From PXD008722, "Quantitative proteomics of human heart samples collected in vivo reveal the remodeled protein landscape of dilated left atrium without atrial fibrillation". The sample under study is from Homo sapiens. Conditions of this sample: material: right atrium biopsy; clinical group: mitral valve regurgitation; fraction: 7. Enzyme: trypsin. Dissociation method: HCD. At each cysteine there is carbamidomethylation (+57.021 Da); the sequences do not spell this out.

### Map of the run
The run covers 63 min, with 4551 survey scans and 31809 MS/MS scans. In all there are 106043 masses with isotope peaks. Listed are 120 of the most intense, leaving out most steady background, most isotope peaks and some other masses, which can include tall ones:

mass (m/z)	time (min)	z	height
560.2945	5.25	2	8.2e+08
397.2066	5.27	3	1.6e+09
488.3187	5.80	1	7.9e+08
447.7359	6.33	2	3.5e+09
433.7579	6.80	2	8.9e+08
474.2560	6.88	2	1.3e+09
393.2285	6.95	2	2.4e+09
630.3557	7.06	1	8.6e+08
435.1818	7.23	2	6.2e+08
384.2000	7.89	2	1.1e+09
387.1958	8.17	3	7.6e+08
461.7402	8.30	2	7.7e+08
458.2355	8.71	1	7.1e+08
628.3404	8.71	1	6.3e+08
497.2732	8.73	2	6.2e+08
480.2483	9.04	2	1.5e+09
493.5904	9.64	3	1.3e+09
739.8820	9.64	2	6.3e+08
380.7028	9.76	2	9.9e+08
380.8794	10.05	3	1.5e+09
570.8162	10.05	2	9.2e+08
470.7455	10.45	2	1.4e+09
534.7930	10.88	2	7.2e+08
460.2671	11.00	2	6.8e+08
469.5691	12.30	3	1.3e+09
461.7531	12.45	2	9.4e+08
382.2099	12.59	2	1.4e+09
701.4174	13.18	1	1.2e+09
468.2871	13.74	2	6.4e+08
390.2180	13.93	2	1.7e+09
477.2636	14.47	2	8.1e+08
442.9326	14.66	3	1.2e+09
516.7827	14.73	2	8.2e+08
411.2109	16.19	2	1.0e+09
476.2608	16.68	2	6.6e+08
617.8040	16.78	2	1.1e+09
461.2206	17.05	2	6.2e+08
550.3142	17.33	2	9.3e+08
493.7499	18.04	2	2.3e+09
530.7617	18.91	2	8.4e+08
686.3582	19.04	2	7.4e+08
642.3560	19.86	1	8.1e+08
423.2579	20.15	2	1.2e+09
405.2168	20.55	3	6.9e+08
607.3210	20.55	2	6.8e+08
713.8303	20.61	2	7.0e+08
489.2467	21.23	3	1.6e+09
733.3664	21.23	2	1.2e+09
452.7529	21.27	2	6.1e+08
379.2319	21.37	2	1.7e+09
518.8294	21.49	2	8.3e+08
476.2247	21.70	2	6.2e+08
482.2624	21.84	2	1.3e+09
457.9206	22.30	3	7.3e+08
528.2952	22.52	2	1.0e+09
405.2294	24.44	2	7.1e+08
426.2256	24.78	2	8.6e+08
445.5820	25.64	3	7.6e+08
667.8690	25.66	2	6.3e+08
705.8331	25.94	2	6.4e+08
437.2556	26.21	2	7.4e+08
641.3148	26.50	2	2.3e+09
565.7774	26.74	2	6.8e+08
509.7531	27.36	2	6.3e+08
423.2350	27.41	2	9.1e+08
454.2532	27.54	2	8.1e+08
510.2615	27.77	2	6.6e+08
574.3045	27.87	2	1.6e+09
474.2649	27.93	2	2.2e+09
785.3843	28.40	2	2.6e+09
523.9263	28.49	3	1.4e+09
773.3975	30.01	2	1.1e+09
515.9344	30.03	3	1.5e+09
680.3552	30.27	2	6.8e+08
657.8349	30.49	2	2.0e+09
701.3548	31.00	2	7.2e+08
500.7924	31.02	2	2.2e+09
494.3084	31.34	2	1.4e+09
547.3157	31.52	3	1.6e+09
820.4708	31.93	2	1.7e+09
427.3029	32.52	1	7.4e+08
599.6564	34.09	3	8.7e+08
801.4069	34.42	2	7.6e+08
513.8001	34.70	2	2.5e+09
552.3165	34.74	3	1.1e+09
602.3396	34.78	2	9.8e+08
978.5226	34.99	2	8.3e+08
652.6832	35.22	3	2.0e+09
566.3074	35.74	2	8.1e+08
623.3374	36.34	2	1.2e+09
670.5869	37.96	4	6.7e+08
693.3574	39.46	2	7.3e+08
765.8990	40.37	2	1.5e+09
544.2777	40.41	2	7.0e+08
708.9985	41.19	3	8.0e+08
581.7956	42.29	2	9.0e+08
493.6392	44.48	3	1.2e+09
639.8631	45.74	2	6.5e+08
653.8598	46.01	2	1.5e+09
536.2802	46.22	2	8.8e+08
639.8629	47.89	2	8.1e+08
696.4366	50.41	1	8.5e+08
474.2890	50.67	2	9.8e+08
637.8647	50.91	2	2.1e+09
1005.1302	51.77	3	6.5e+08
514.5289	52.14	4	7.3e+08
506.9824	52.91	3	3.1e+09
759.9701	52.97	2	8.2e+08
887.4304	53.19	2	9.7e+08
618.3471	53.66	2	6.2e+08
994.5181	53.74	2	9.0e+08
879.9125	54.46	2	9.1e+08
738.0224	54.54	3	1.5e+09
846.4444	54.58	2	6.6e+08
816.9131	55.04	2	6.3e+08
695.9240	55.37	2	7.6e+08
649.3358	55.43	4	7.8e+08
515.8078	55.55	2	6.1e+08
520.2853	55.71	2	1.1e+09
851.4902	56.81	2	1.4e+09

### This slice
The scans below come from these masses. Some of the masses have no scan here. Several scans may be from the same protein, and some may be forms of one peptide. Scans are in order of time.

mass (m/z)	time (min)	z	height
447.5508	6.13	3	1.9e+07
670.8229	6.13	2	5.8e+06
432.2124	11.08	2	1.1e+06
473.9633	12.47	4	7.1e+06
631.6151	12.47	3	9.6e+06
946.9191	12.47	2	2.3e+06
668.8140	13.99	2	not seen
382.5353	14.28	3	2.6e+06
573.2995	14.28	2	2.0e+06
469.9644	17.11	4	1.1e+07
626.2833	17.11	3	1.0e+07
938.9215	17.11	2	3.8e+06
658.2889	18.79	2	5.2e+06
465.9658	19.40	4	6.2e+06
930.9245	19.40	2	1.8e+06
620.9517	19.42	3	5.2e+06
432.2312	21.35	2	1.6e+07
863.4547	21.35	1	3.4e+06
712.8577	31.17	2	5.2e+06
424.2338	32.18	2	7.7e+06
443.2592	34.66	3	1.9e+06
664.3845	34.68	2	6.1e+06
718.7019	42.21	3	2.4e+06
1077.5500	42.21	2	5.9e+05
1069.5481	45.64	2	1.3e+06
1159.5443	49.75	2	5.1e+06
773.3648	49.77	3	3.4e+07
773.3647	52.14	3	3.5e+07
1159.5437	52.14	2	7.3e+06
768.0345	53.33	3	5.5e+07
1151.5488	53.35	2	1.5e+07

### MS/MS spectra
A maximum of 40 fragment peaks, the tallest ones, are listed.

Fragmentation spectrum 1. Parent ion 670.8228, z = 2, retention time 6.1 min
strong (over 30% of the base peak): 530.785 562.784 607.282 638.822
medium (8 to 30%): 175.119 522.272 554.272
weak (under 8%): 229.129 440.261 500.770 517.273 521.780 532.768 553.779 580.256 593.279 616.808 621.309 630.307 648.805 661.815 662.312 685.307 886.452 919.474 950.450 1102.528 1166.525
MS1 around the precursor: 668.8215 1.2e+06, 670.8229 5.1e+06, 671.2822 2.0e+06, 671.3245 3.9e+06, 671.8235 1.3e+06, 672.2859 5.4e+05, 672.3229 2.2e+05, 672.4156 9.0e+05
Identified fragments: 175.119 [y1]; 440.261 [int(PSVR)]; 530.785 [y9-CH4SO++]; 553.779 [y9-H2O++]; 554.272 [y9-NH3++]; 562.784 [y9++]; 621.309 [y5-CH4SO]; 638.822 [prec-CH4SO++]; 661.815 [prec-H2O++]; 662.312 [prec-NH3++]; 685.307 [y5]; 1102.528 [b10-CH4SO]; 1166.525 [b10]
Rank 1: TDPSVRPM[Oxidation]HER
Chance of being right: 90%
Alternatives: -
From: OCIA domain-containing protein 1 (OCIAD1, Q9NX40)

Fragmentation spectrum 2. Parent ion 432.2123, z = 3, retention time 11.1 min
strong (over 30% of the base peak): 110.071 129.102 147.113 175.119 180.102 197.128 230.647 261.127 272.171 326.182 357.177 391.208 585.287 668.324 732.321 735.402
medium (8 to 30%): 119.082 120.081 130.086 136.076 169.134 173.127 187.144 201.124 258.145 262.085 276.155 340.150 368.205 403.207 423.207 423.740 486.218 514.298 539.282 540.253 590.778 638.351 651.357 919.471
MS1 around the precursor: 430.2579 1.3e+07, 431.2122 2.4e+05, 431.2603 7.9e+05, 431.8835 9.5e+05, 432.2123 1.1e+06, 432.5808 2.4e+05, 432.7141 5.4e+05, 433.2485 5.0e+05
Identified fragments: -
Rank 1: unknown

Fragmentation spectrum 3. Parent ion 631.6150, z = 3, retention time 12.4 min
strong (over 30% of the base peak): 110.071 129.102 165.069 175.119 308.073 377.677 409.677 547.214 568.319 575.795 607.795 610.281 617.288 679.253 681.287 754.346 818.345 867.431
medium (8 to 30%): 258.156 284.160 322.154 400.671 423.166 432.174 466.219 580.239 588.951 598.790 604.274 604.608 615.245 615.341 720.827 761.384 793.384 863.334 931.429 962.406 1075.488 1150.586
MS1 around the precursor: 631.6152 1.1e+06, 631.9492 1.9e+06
Identified fragments: 110.071 [immonium H]; 175.119 [y1]; 258.156 [y2-CH4SO]; 284.160 [int(PSV)]; 308.073 [b2]; 322.154 [y2]; 377.677 [y6-CH4SO++]; 400.671 [y6-H2O++]; 409.677 [y6++]; 423.166 [b7-H2O++]; 432.174 [b7++]; 466.219 [y7++]; 575.795 [y10-CH4SO++]; 580.239 [y4]; 598.790 [y10-H2O++]; 607.795 [y10++]; 610.281 [prec-CH4SO+++]; 617.288 [y5-CH4SO]; 679.253 [b5]; 681.287 [y5]; 720.827 [y12-NH3++]; 754.346 [y6-CH4SO]; 761.384 [y13-CH4SO++]; 793.384 [y13++]; 818.345 [y6]; 863.334 [b7]; 867.431 [y7-CH4SO]; 931.429 [y7]; 962.406 [b8]; 1075.488 [b9]; 1150.586 [y10-CH4SO]
Rank 1: M[Oxidation]CKQDPSVLHTEEM[Oxidation]R
Chance of being right: 99%
Alternatives: -
From: Putative protein FAM10A5 (ST13P5, Q8NFI4) (or a close relative)

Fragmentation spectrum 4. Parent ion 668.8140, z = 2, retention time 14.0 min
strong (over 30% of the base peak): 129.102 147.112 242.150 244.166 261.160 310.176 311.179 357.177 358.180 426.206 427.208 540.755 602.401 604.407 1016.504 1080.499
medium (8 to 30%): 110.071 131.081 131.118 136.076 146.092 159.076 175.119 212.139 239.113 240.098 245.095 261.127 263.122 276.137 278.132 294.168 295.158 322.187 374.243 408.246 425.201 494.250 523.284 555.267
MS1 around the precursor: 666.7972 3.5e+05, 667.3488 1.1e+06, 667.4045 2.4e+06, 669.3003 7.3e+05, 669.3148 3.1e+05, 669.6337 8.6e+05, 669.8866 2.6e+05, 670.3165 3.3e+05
Identified fragments: 129.102 [y1-H2O]; 136.076 [immonium Y]; 147.112 [y1]; 239.113 [b2-H2O]; 240.098 [b2-NH3]; 244.166 [y2]; 540.755 [y10++]; 1016.504 [y10-CH4SO]; 1080.499 [y10]
Rank 1: QQPM[Oxidation]EGATYAPK
Chance of being right: 90%
Alternatives: -
From: Methionyl-tRNA formyltransferase, mitochondrial (MTFMT, Q96DP5)

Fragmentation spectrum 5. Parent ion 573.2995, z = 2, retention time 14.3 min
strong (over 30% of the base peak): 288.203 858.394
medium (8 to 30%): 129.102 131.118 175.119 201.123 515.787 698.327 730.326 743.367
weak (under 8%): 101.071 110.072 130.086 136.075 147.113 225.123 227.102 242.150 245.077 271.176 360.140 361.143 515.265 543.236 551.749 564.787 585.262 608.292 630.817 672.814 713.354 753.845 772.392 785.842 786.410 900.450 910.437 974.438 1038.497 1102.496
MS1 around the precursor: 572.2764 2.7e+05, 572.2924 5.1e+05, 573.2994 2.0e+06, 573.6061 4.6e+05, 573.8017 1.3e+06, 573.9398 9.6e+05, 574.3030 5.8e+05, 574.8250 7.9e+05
Identified fragments: 101.071 [immonium Q]; 175.119 [y1]; 201.123 [a2]; 242.150 [int(LQ)]; 245.077 [int(ED)]; 271.176 [y2-NH3]; 288.203 [y2]; 515.787 [y8++]; 564.787 [prec-NH3++]; 743.367 [b6]; 772.392 [y6-NH3]; 858.394 [b7]; 900.450 [y7-NH3]
Rank 1: DLQTREDIR
Chance of being right: 99%
Alternatives: -
From: Protein NipSnap homolog 2 (NIPSNAP2, O75323)

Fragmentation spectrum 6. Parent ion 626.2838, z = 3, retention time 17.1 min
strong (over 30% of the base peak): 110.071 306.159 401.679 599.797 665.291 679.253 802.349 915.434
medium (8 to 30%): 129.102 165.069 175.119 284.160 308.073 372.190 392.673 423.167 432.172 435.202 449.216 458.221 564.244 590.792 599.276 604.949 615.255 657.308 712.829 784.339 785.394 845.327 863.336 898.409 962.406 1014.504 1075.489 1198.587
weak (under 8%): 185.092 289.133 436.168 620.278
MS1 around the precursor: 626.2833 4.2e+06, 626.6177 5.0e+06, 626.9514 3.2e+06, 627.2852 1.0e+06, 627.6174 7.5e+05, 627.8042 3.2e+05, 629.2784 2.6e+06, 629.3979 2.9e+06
Compared with scan 3, the neutral mass is about 15.99 Da lighter. Shared peaks include that scan's b2, b5, b7, b7++, b8, b9 and y1. Shifted by that mass, divided by the ion's charge: that scan's y2 to 306.159, y4 to 564.244, y5 to 665.291, y6 to 802.349, y6++ to 401.679.
Identified fragments: 110.071 [immonium H]; 175.119 [y1]; 185.092 [int(PS)]; 284.160 [int(PSV)]; 289.133 [y2-NH3]; 306.159 [y2]; 308.073 [b2]; 372.190 [int(KQD)]; 392.673 [y6-H2O++]; 401.679 [y6++]; 423.167 [b7-H2O++]; 432.172 [b7++]; 435.202 [y3]; 436.168 [b3]; 449.216 [y7-H2O++]; 458.221 [y7++]; 564.244 [y4]; 590.792 [y10-H2O++]; 599.797 [y10++]; 604.949 [prec-CH4SO+++]; 615.255 [b5-CH4SO]; 620.278 [prec-H2O+++]; 657.308 [b11++]; 665.291 [y5]; 679.253 [b5]; 784.339 [y6-H2O]; 785.394 [y13++]; 802.349 [y6]; 845.327 [b7-H2O]; 863.336 [b7]; 898.409 [y7-NH3]; 915.434 [y7]; 962.406 [b8]; 1014.504 [y8]; 1075.489 [b9]; 1198.587 [y10]
Rank 1: M[Oxidation]CKQDPSVLHTEEMR
Chance of being right: 99%
Alternatives: -
From: Putative protein FAM10A5 (ST13P5, Q8NFI4) (or a close relative)

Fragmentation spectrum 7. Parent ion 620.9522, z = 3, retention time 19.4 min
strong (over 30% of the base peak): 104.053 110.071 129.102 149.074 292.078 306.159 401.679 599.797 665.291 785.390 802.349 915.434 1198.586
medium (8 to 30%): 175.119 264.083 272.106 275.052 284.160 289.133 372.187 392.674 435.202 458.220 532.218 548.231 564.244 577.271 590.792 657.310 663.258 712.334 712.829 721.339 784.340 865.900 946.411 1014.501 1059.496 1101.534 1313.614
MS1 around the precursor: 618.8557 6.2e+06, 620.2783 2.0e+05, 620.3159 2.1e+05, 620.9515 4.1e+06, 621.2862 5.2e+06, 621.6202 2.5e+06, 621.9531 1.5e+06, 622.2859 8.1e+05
Compared with scan 6, the neutral mass is about 15.99 Da lighter. Recurring here: scan 6's y6, y6++, y7, y7++, y8, y10, y10++ and y13++. Shifted by that mass: that scan's b2 to 292.078, b5 to 663.258, b8 to 946.411, b9 to 1059.496.
Identified fragments: 104.053 [immonium M]; 110.071 [immonium H]; 175.119 [y1]; 264.083 [a2]; 284.160 [int(PSV)]; 289.133 [y2-NH3]; 292.078 [b2]; 306.159 [y2]; 372.187 [int(KQD)]; 392.674 [y6-H2O++]; 401.679 [y6++]; 435.202 [y3]; 458.220 [y7++]; 532.218 [int(CKQD)]; 548.231 [b4]; 564.244 [y4]; 577.271 [y14+++]; 590.792 [y10-H2O++]; 599.797 [y10++]; 657.310 [y11++]; 663.258 [b5]; 665.291 [y5]; 712.334 [y12-H2O++]; 712.829 [y12-NH3++]; 721.339 [y12++]; 784.340 [y6-H2O]; 785.390 [y13++]; 802.349 [y6]; 915.434 [y7]; 946.411 [b8]; 1014.501 [y8]; 1059.496 [b9]; 1101.534 [y9]; 1198.586 [y10]; 1313.614 [y11]
Rank 1: MCKQDPSVLHTEEMR
Chance of being right: 99%
Alternatives: -
From: Putative protein FAM10A5 (ST13P5, Q8NFI4) (or a close relative)

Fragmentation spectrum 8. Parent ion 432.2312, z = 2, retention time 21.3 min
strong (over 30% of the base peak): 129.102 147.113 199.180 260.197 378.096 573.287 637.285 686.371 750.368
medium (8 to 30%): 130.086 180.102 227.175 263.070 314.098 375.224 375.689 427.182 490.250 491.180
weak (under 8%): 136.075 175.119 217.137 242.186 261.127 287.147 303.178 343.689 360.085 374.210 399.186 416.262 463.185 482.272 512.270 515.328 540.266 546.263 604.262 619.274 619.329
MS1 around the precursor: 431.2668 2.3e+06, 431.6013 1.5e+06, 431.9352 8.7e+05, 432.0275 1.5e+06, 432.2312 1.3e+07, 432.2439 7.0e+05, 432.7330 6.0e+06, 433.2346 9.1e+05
Identified fragments: 129.102 [y1-H2O]; 130.086 [y1-NH3]; 147.113 [y1]; 199.180 [a2]; 227.175 [b2]; 242.186 [y2-H2O]; 260.197 [y2]; 261.127 [int(LM[Oxidation])]; 263.070 [int(M[Oxidation]D)]; 343.689 [y6-CH4SO++]; 374.210 [b3]; 375.224 [y3]; 375.689 [y6++]; 378.096 [int(M[Oxidation]DD)]; 490.250 [y4]; 491.180 [int(LM[Oxidation]DD)]; 540.266 [b5-CH4SO]; 573.287 [y5-CH4SO]; 604.262 [b5]; 619.274 [y5-H2O]; 637.285 [y5]; 686.371 [y6-CH4SO]; 750.368 [y6]
Rank 1: LLM[Oxidation]DDLK
Chance of being right: 99%
Alternatives: -
From: Long-chain-fatty-acid--CoA ligase 1 (ACSL1, P33121)

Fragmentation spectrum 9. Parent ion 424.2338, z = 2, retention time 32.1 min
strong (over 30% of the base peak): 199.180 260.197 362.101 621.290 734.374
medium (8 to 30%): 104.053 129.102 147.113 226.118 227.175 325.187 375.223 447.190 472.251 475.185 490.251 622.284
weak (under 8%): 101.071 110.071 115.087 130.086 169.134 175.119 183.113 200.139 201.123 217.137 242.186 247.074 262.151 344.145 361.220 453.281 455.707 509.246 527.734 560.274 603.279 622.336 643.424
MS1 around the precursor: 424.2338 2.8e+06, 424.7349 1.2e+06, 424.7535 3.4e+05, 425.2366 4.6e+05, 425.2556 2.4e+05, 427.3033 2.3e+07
Compared with scan 8, this peptide measures about 15.99 Da lighter. Shared peaks include scan 8's b2, y1, y2, y3 and y4. Shifted by that mass: scan 8's y5 to 621.290, y6 to 734.374.
Identified fragments: 104.053 [immonium M]; 129.102 [y1-H2O]; 130.086 [y1-NH3]; 147.113 [y1]; 199.180 [a2]; 227.175 [b2]; 242.186 [y2-H2O]; 247.074 [int(MD)]; 260.197 [y2]; 344.145 [int(DDL)]; 362.101 [int(MDD)]; 375.223 [y3]; 475.185 [int(LMDD)]; 490.251 [y4]; 603.279 [y5-H2O]; 621.290 [y5]; 734.374 [y6]
Rank 1: LLMDDLK
Chance of being right: 99%
Alternatives: -
From: Long-chain-fatty-acid--CoA ligase 1 (ACSL1, P33121)

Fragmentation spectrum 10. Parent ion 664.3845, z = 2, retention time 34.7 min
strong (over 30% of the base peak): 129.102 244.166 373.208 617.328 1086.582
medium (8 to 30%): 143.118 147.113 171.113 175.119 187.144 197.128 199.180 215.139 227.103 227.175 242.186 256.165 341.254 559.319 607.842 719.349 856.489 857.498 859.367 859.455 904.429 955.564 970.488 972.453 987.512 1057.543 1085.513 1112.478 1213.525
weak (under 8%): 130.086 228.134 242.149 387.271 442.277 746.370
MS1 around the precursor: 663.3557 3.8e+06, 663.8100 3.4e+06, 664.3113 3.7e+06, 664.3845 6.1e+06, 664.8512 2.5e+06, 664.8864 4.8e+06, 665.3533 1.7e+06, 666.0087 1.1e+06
Identified fragments: 129.102 [y1-H2O]; 130.086 [y1-NH3]; 147.113 [y1]; 242.186 [b2]; 341.254 [b3]; 373.208 [y3]; 607.842 [y10++]; 617.328 [y5]; 746.370 [y6]; 859.455 [y7]; 955.564 [b8]; 970.488 [y8-NH3]; 987.512 [y8]; 1086.582 [y9]
Rank 1: LKVQLEPFPEK
Chance of being right: 99%
Alternatives: -
From: Deoxyguanosine kinase, mitochondrial (DGUOK, Q16854)

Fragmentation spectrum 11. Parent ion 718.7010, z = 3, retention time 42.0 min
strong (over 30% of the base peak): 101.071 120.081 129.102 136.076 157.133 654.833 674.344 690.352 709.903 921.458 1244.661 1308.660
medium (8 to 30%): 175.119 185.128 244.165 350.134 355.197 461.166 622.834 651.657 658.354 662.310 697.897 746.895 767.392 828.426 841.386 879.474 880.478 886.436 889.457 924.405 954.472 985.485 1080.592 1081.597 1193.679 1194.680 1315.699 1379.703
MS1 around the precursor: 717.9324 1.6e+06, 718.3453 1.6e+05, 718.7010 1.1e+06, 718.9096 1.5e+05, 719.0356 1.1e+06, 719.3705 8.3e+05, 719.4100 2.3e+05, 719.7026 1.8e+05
Identified fragments: 101.071 [immonium Q]; 136.076 [immonium Y]; 157.133 [a2]; 175.119 [y1]; 185.128 [b2]; 350.134 [int(GEY)]; 355.197 [int(PEK)]; 622.834 [y10-CH4SO++]; 654.833 [y10++]; 658.354 [y11-CH4SO++]; 662.310 [b6]; 690.352 [y11++]; 746.895 [y12++]; 828.426 [y13++]; 841.386 [y6]; 889.457 [y15-CH4SO++]; 921.458 [y15++]; 954.472 [y7]; 985.485 [y16++]; 1244.661 [y10-CH4SO]; 1308.660 [y10]; 1315.699 [y11-CH4SO]; 1379.703 [y11]
Rank 1: LAQGEYIAPEKIENIYM[Oxidation]R
Chance of being right: 99%
Alternatives: -
From: Long-chain-fatty-acid--CoA ligase 1 (ACSL1, P33121)

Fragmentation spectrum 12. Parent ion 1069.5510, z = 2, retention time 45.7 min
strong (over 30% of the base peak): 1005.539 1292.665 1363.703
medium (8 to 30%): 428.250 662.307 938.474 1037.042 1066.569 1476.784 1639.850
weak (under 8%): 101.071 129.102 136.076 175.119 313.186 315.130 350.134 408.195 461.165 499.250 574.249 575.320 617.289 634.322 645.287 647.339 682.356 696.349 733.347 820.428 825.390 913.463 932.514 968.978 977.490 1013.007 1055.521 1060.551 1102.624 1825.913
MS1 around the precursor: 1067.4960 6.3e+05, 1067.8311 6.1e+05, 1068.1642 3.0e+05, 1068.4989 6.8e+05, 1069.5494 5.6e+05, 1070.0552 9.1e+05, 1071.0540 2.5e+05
Against scan 11, the neutral mass is about 15.99 Da lighter. Shared peaks include that scan's b6 and y1. Moved by the same mass, divided by the ion's charge: that scan's y6 to 825.390, y7 to 938.474, y10 to 1292.665, y11 to 1363.703, y11++ to 682.356.
Identified fragments: 101.071 [immonium Q]; 136.076 [immonium Y]; 175.119 [y1]; 313.186 [b3]; 315.130 [int(QGE)]; 350.134 [int(GEY)]; 408.195 [int(IYM)]; 499.250 [b5]; 634.322 [a6]; 645.287 [b6-NH3]; 662.307 [b6]; 682.356 [y11++]; 696.349 [y5]; 820.428 [y13++]; 825.390 [y6]; 913.463 [y15++]; 938.474 [y7]; 968.978 [y16-NH3++]; 977.490 [y16++]; 1013.007 [y17++]; 1060.551 [prec-H2O++]; 1066.569 [y8]; 1292.665 [y10]; 1363.703 [y11]; 1476.784 [y12]; 1639.850 [y13]; 1825.913 [y15]
Rank 1: LAQGEYIAPEKIENIYMR
Chance of being right: 99%
Alternatives: -
From: Long-chain-fatty-acid--CoA ligase 1 (ACSL1, P33121)

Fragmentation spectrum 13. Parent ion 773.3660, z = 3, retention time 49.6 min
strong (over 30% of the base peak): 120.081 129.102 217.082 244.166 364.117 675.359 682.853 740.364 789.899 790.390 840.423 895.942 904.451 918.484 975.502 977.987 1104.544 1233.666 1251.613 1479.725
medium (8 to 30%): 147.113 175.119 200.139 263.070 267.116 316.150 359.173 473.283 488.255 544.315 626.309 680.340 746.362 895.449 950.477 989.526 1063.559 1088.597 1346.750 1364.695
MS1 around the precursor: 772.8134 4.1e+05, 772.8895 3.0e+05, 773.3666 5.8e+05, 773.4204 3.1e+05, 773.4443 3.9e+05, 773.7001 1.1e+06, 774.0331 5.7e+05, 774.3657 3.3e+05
Identified fragments: 120.081 [immonium F]; 175.119 [y1]; 217.082 [b2]; 263.070 [int(DM[Oxidation])]; 316.150 [int(TVD)]; 364.117 [b3]; 473.283 [y4]; 488.255 [y9++]; 544.315 [y5]; 626.309 [y11++]; 675.359 [y6]; 682.853 [y12++]; 740.364 [y13++]; 789.899 [y14++]; 790.390 [y7]; 840.423 [y15++]; 895.449 [y16-H2O++]; 895.942 [y16-NH3++]; 904.451 [y16++]; 918.484 [y8]; 975.502 [y9]; 977.987 [y17++]; 1104.544 [y10]; 1251.613 [y11]; 1364.695 [y12]; 1479.725 [y13]
Rank 1: TDM[Oxidation]FQTVDLFEGKDMAAVQR
Chance of being right: 99%
Alternatives: -
From: Transgelin (TAGLN, Q01995)

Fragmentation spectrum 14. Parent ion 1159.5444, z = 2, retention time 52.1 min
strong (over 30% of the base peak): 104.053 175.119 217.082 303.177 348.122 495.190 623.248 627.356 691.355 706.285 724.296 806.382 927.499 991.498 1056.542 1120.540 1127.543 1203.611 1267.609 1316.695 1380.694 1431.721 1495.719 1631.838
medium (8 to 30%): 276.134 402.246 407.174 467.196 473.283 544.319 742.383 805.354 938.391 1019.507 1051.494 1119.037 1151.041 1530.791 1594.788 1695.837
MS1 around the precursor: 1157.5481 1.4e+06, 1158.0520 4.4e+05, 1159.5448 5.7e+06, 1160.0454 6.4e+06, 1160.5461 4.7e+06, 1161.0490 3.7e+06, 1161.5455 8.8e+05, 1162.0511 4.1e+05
Same neutral mass as scan 13, in a different charge state, but 3 min later. A modification may sit on another residue here, which would move the fragments between the two sites. Shared peaks include scan 13's b2, y1, y4 and y5.
Identified fragments: 104.053 [immonium M]; 175.119 [y1]; 217.082 [b2]; 276.134 [int(FQ)]; 303.177 [y2]; 348.122 [b3]; 402.246 [y3]; 407.174 [int(MFQ)]; 467.196 [a4]; 473.283 [y4]; 495.190 [b4]; 544.319 [y5]; 623.248 [b5]; 627.356 [y6-CH4SO]; 691.355 [y6]; 706.285 [b6-H2O]; 724.296 [b6]; 742.383 [y7-CH4SO]; 805.354 [b7-H2O]; 806.382 [y7]; 927.499 [y9-CH4SO]; 938.391 [b8]; 991.498 [y9]; 1056.542 [y10-CH4SO]; 1120.540 [y10]; 1127.543 [prec-CH4SO++]; 1203.611 [y11-CH4SO]; 1267.609 [y11]; 1316.695 [y12-CH4SO]; 1380.694 [y12]; 1431.721 [y13-CH4SO]; 1495.719 [y13]; 1530.791 [y14-CH4SO]; 1594.788 [y14]; 1631.838 [y15-CH4SO]; 1695.837 [y15]
Rank 1: TDMFQTVDLFEGKDM[Oxidation]AAVQR
Chance of being right: 99%
Alternatives: -
From: Transgelin (TAGLN, Q01995)

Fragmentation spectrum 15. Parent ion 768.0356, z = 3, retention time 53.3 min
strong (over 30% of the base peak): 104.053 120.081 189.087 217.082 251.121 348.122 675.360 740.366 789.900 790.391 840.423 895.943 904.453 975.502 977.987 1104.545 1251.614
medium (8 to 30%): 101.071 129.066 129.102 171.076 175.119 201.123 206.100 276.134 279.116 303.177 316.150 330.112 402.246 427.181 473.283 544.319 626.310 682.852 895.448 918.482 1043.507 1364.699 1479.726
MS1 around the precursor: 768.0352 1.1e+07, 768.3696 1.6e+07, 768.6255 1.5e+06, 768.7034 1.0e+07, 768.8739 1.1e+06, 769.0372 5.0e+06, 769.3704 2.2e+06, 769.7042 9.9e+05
Relative to scan 14, this peptide measures about 15.99 Da lighter. Recurring here: scan 14's b2, b3, y1, y2, y3, y4 and y5. Shifted by that mass: scan 14's y6 to 675.360, y7 to 790.391, y9 to 975.502, y10 to 1104.545, y11 to 1251.614.
Identified fragments: 101.071 [immonium Q]; 104.053 [immonium M]; 120.081 [immonium F]; 175.119 [y1]; 189.087 [a2]; 201.123 [int(TV)]; 217.082 [b2]; 251.121 [int(MF-CO)]; 276.134 [int(FQ)]; 279.116 [int(MF)]; 303.177 [y2]; 316.150 [int(TVD)]; 330.112 [b3-H2O]; 348.122 [b3]; 402.246 [y3]; 473.283 [y4]; 544.319 [y5]; 626.310 [y11++]; 675.360 [y6]; 682.852 [y12++]; 740.366 [y13++]; 789.900 [y14++]; 790.391 [y7]; 840.423 [y15++]; 895.448 [y16-H2O++]; 895.943 [y16-NH3++]; 904.453 [y16++]; 918.482 [y8]; 975.502 [y9]; 977.987 [y17++]; 1043.507 [y18++]; 1104.545 [y10]; 1251.614 [y11]; 1364.699 [y12]; 1479.726 [y13]
Rank 1: TDMFQTVDLFEGKDMAAVQR
Chance of being right: 99%
Alternatives: -
From: Transgelin (TAGLN, Q01995)

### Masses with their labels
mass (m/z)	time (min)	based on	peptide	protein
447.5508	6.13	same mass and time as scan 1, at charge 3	TDPSVRPM[Oxidation]HER	OCIAD1
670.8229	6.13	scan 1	TDPSVRPM[Oxidation]HER	OCIAD1
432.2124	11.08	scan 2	unassigned	-
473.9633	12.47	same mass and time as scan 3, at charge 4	M[Oxidation]CKQDPSVLHTEEM[Oxidation]R	ST13P5 (or a close relative)
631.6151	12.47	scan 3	M[Oxidation]CKQDPSVLHTEEM[Oxidation]R	ST13P5 (or a close relative)
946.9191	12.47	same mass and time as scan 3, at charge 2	M[Oxidation]CKQDPSVLHTEEM[Oxidation]R	ST13P5 (or a close relative)
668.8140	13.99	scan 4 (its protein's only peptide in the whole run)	QQPM[Oxidation]EGATYAPK	MTFMT (rests on one peptide)
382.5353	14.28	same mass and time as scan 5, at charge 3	DLQTREDIR	NIPSNAP2
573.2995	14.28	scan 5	DLQTREDIR	NIPSNAP2
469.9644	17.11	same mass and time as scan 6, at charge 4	M[Oxidation]CKQDPSVLHTEEMR	ST13P5 (or a close relative)
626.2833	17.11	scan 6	M[Oxidation]CKQDPSVLHTEEMR	ST13P5 (or a close relative)
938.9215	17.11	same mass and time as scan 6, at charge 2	M[Oxidation]CKQDPSVLHTEEMR	ST13P5 (or a close relative)
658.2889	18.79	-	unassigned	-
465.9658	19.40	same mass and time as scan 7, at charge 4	MCKQDPSVLHTEEMR	ST13P5 (or a close relative)
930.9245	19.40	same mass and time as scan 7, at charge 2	MCKQDPSVLHTEEMR	ST13P5 (or a close relative)
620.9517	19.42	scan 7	MCKQDPSVLHTEEMR	ST13P5 (or a close relative)
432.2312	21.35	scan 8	LLM[Oxidation]DDLK	ACSL1
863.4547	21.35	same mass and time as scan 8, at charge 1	LLM[Oxidation]DDLK	ACSL1
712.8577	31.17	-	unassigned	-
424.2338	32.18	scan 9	LLMDDLK	ACSL1
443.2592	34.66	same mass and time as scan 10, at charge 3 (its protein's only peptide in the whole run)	LKVQLEPFPEK	DGUOK (rests on one peptide)
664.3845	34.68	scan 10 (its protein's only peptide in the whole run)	LKVQLEPFPEK	DGUOK (rests on one peptide)
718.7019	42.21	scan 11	LAQGEYIAPEKIENIYM[Oxidation]R	ACSL1
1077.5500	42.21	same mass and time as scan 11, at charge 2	LAQGEYIAPEKIENIYM[Oxidation]R	ACSL1
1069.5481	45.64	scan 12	LAQGEYIAPEKIENIYMR	ACSL1
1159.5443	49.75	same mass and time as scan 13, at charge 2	TDM[Oxidation]FQTVDLFEGKDMAAVQR	TAGLN
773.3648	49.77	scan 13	TDM[Oxidation]FQTVDLFEGKDMAAVQR	TAGLN
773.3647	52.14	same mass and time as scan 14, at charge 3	TDMFQTVDLFEGKDM[Oxidation]AAVQR	TAGLN
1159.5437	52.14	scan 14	TDMFQTVDLFEGKDM[Oxidation]AAVQR	TAGLN
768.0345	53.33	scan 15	TDMFQTVDLFEGKDMAAVQR	TAGLN
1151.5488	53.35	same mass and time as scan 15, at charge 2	TDMFQTVDLFEGKDMAAVQR	TAGLN

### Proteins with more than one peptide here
- Scans 8, 9, 11 and 12: 2 peptides of Long-chain-fatty-acid--CoA ligase 1 (ACSL1, P33121). These scans cover residues 350-356 and 562-579 of its 698 residues.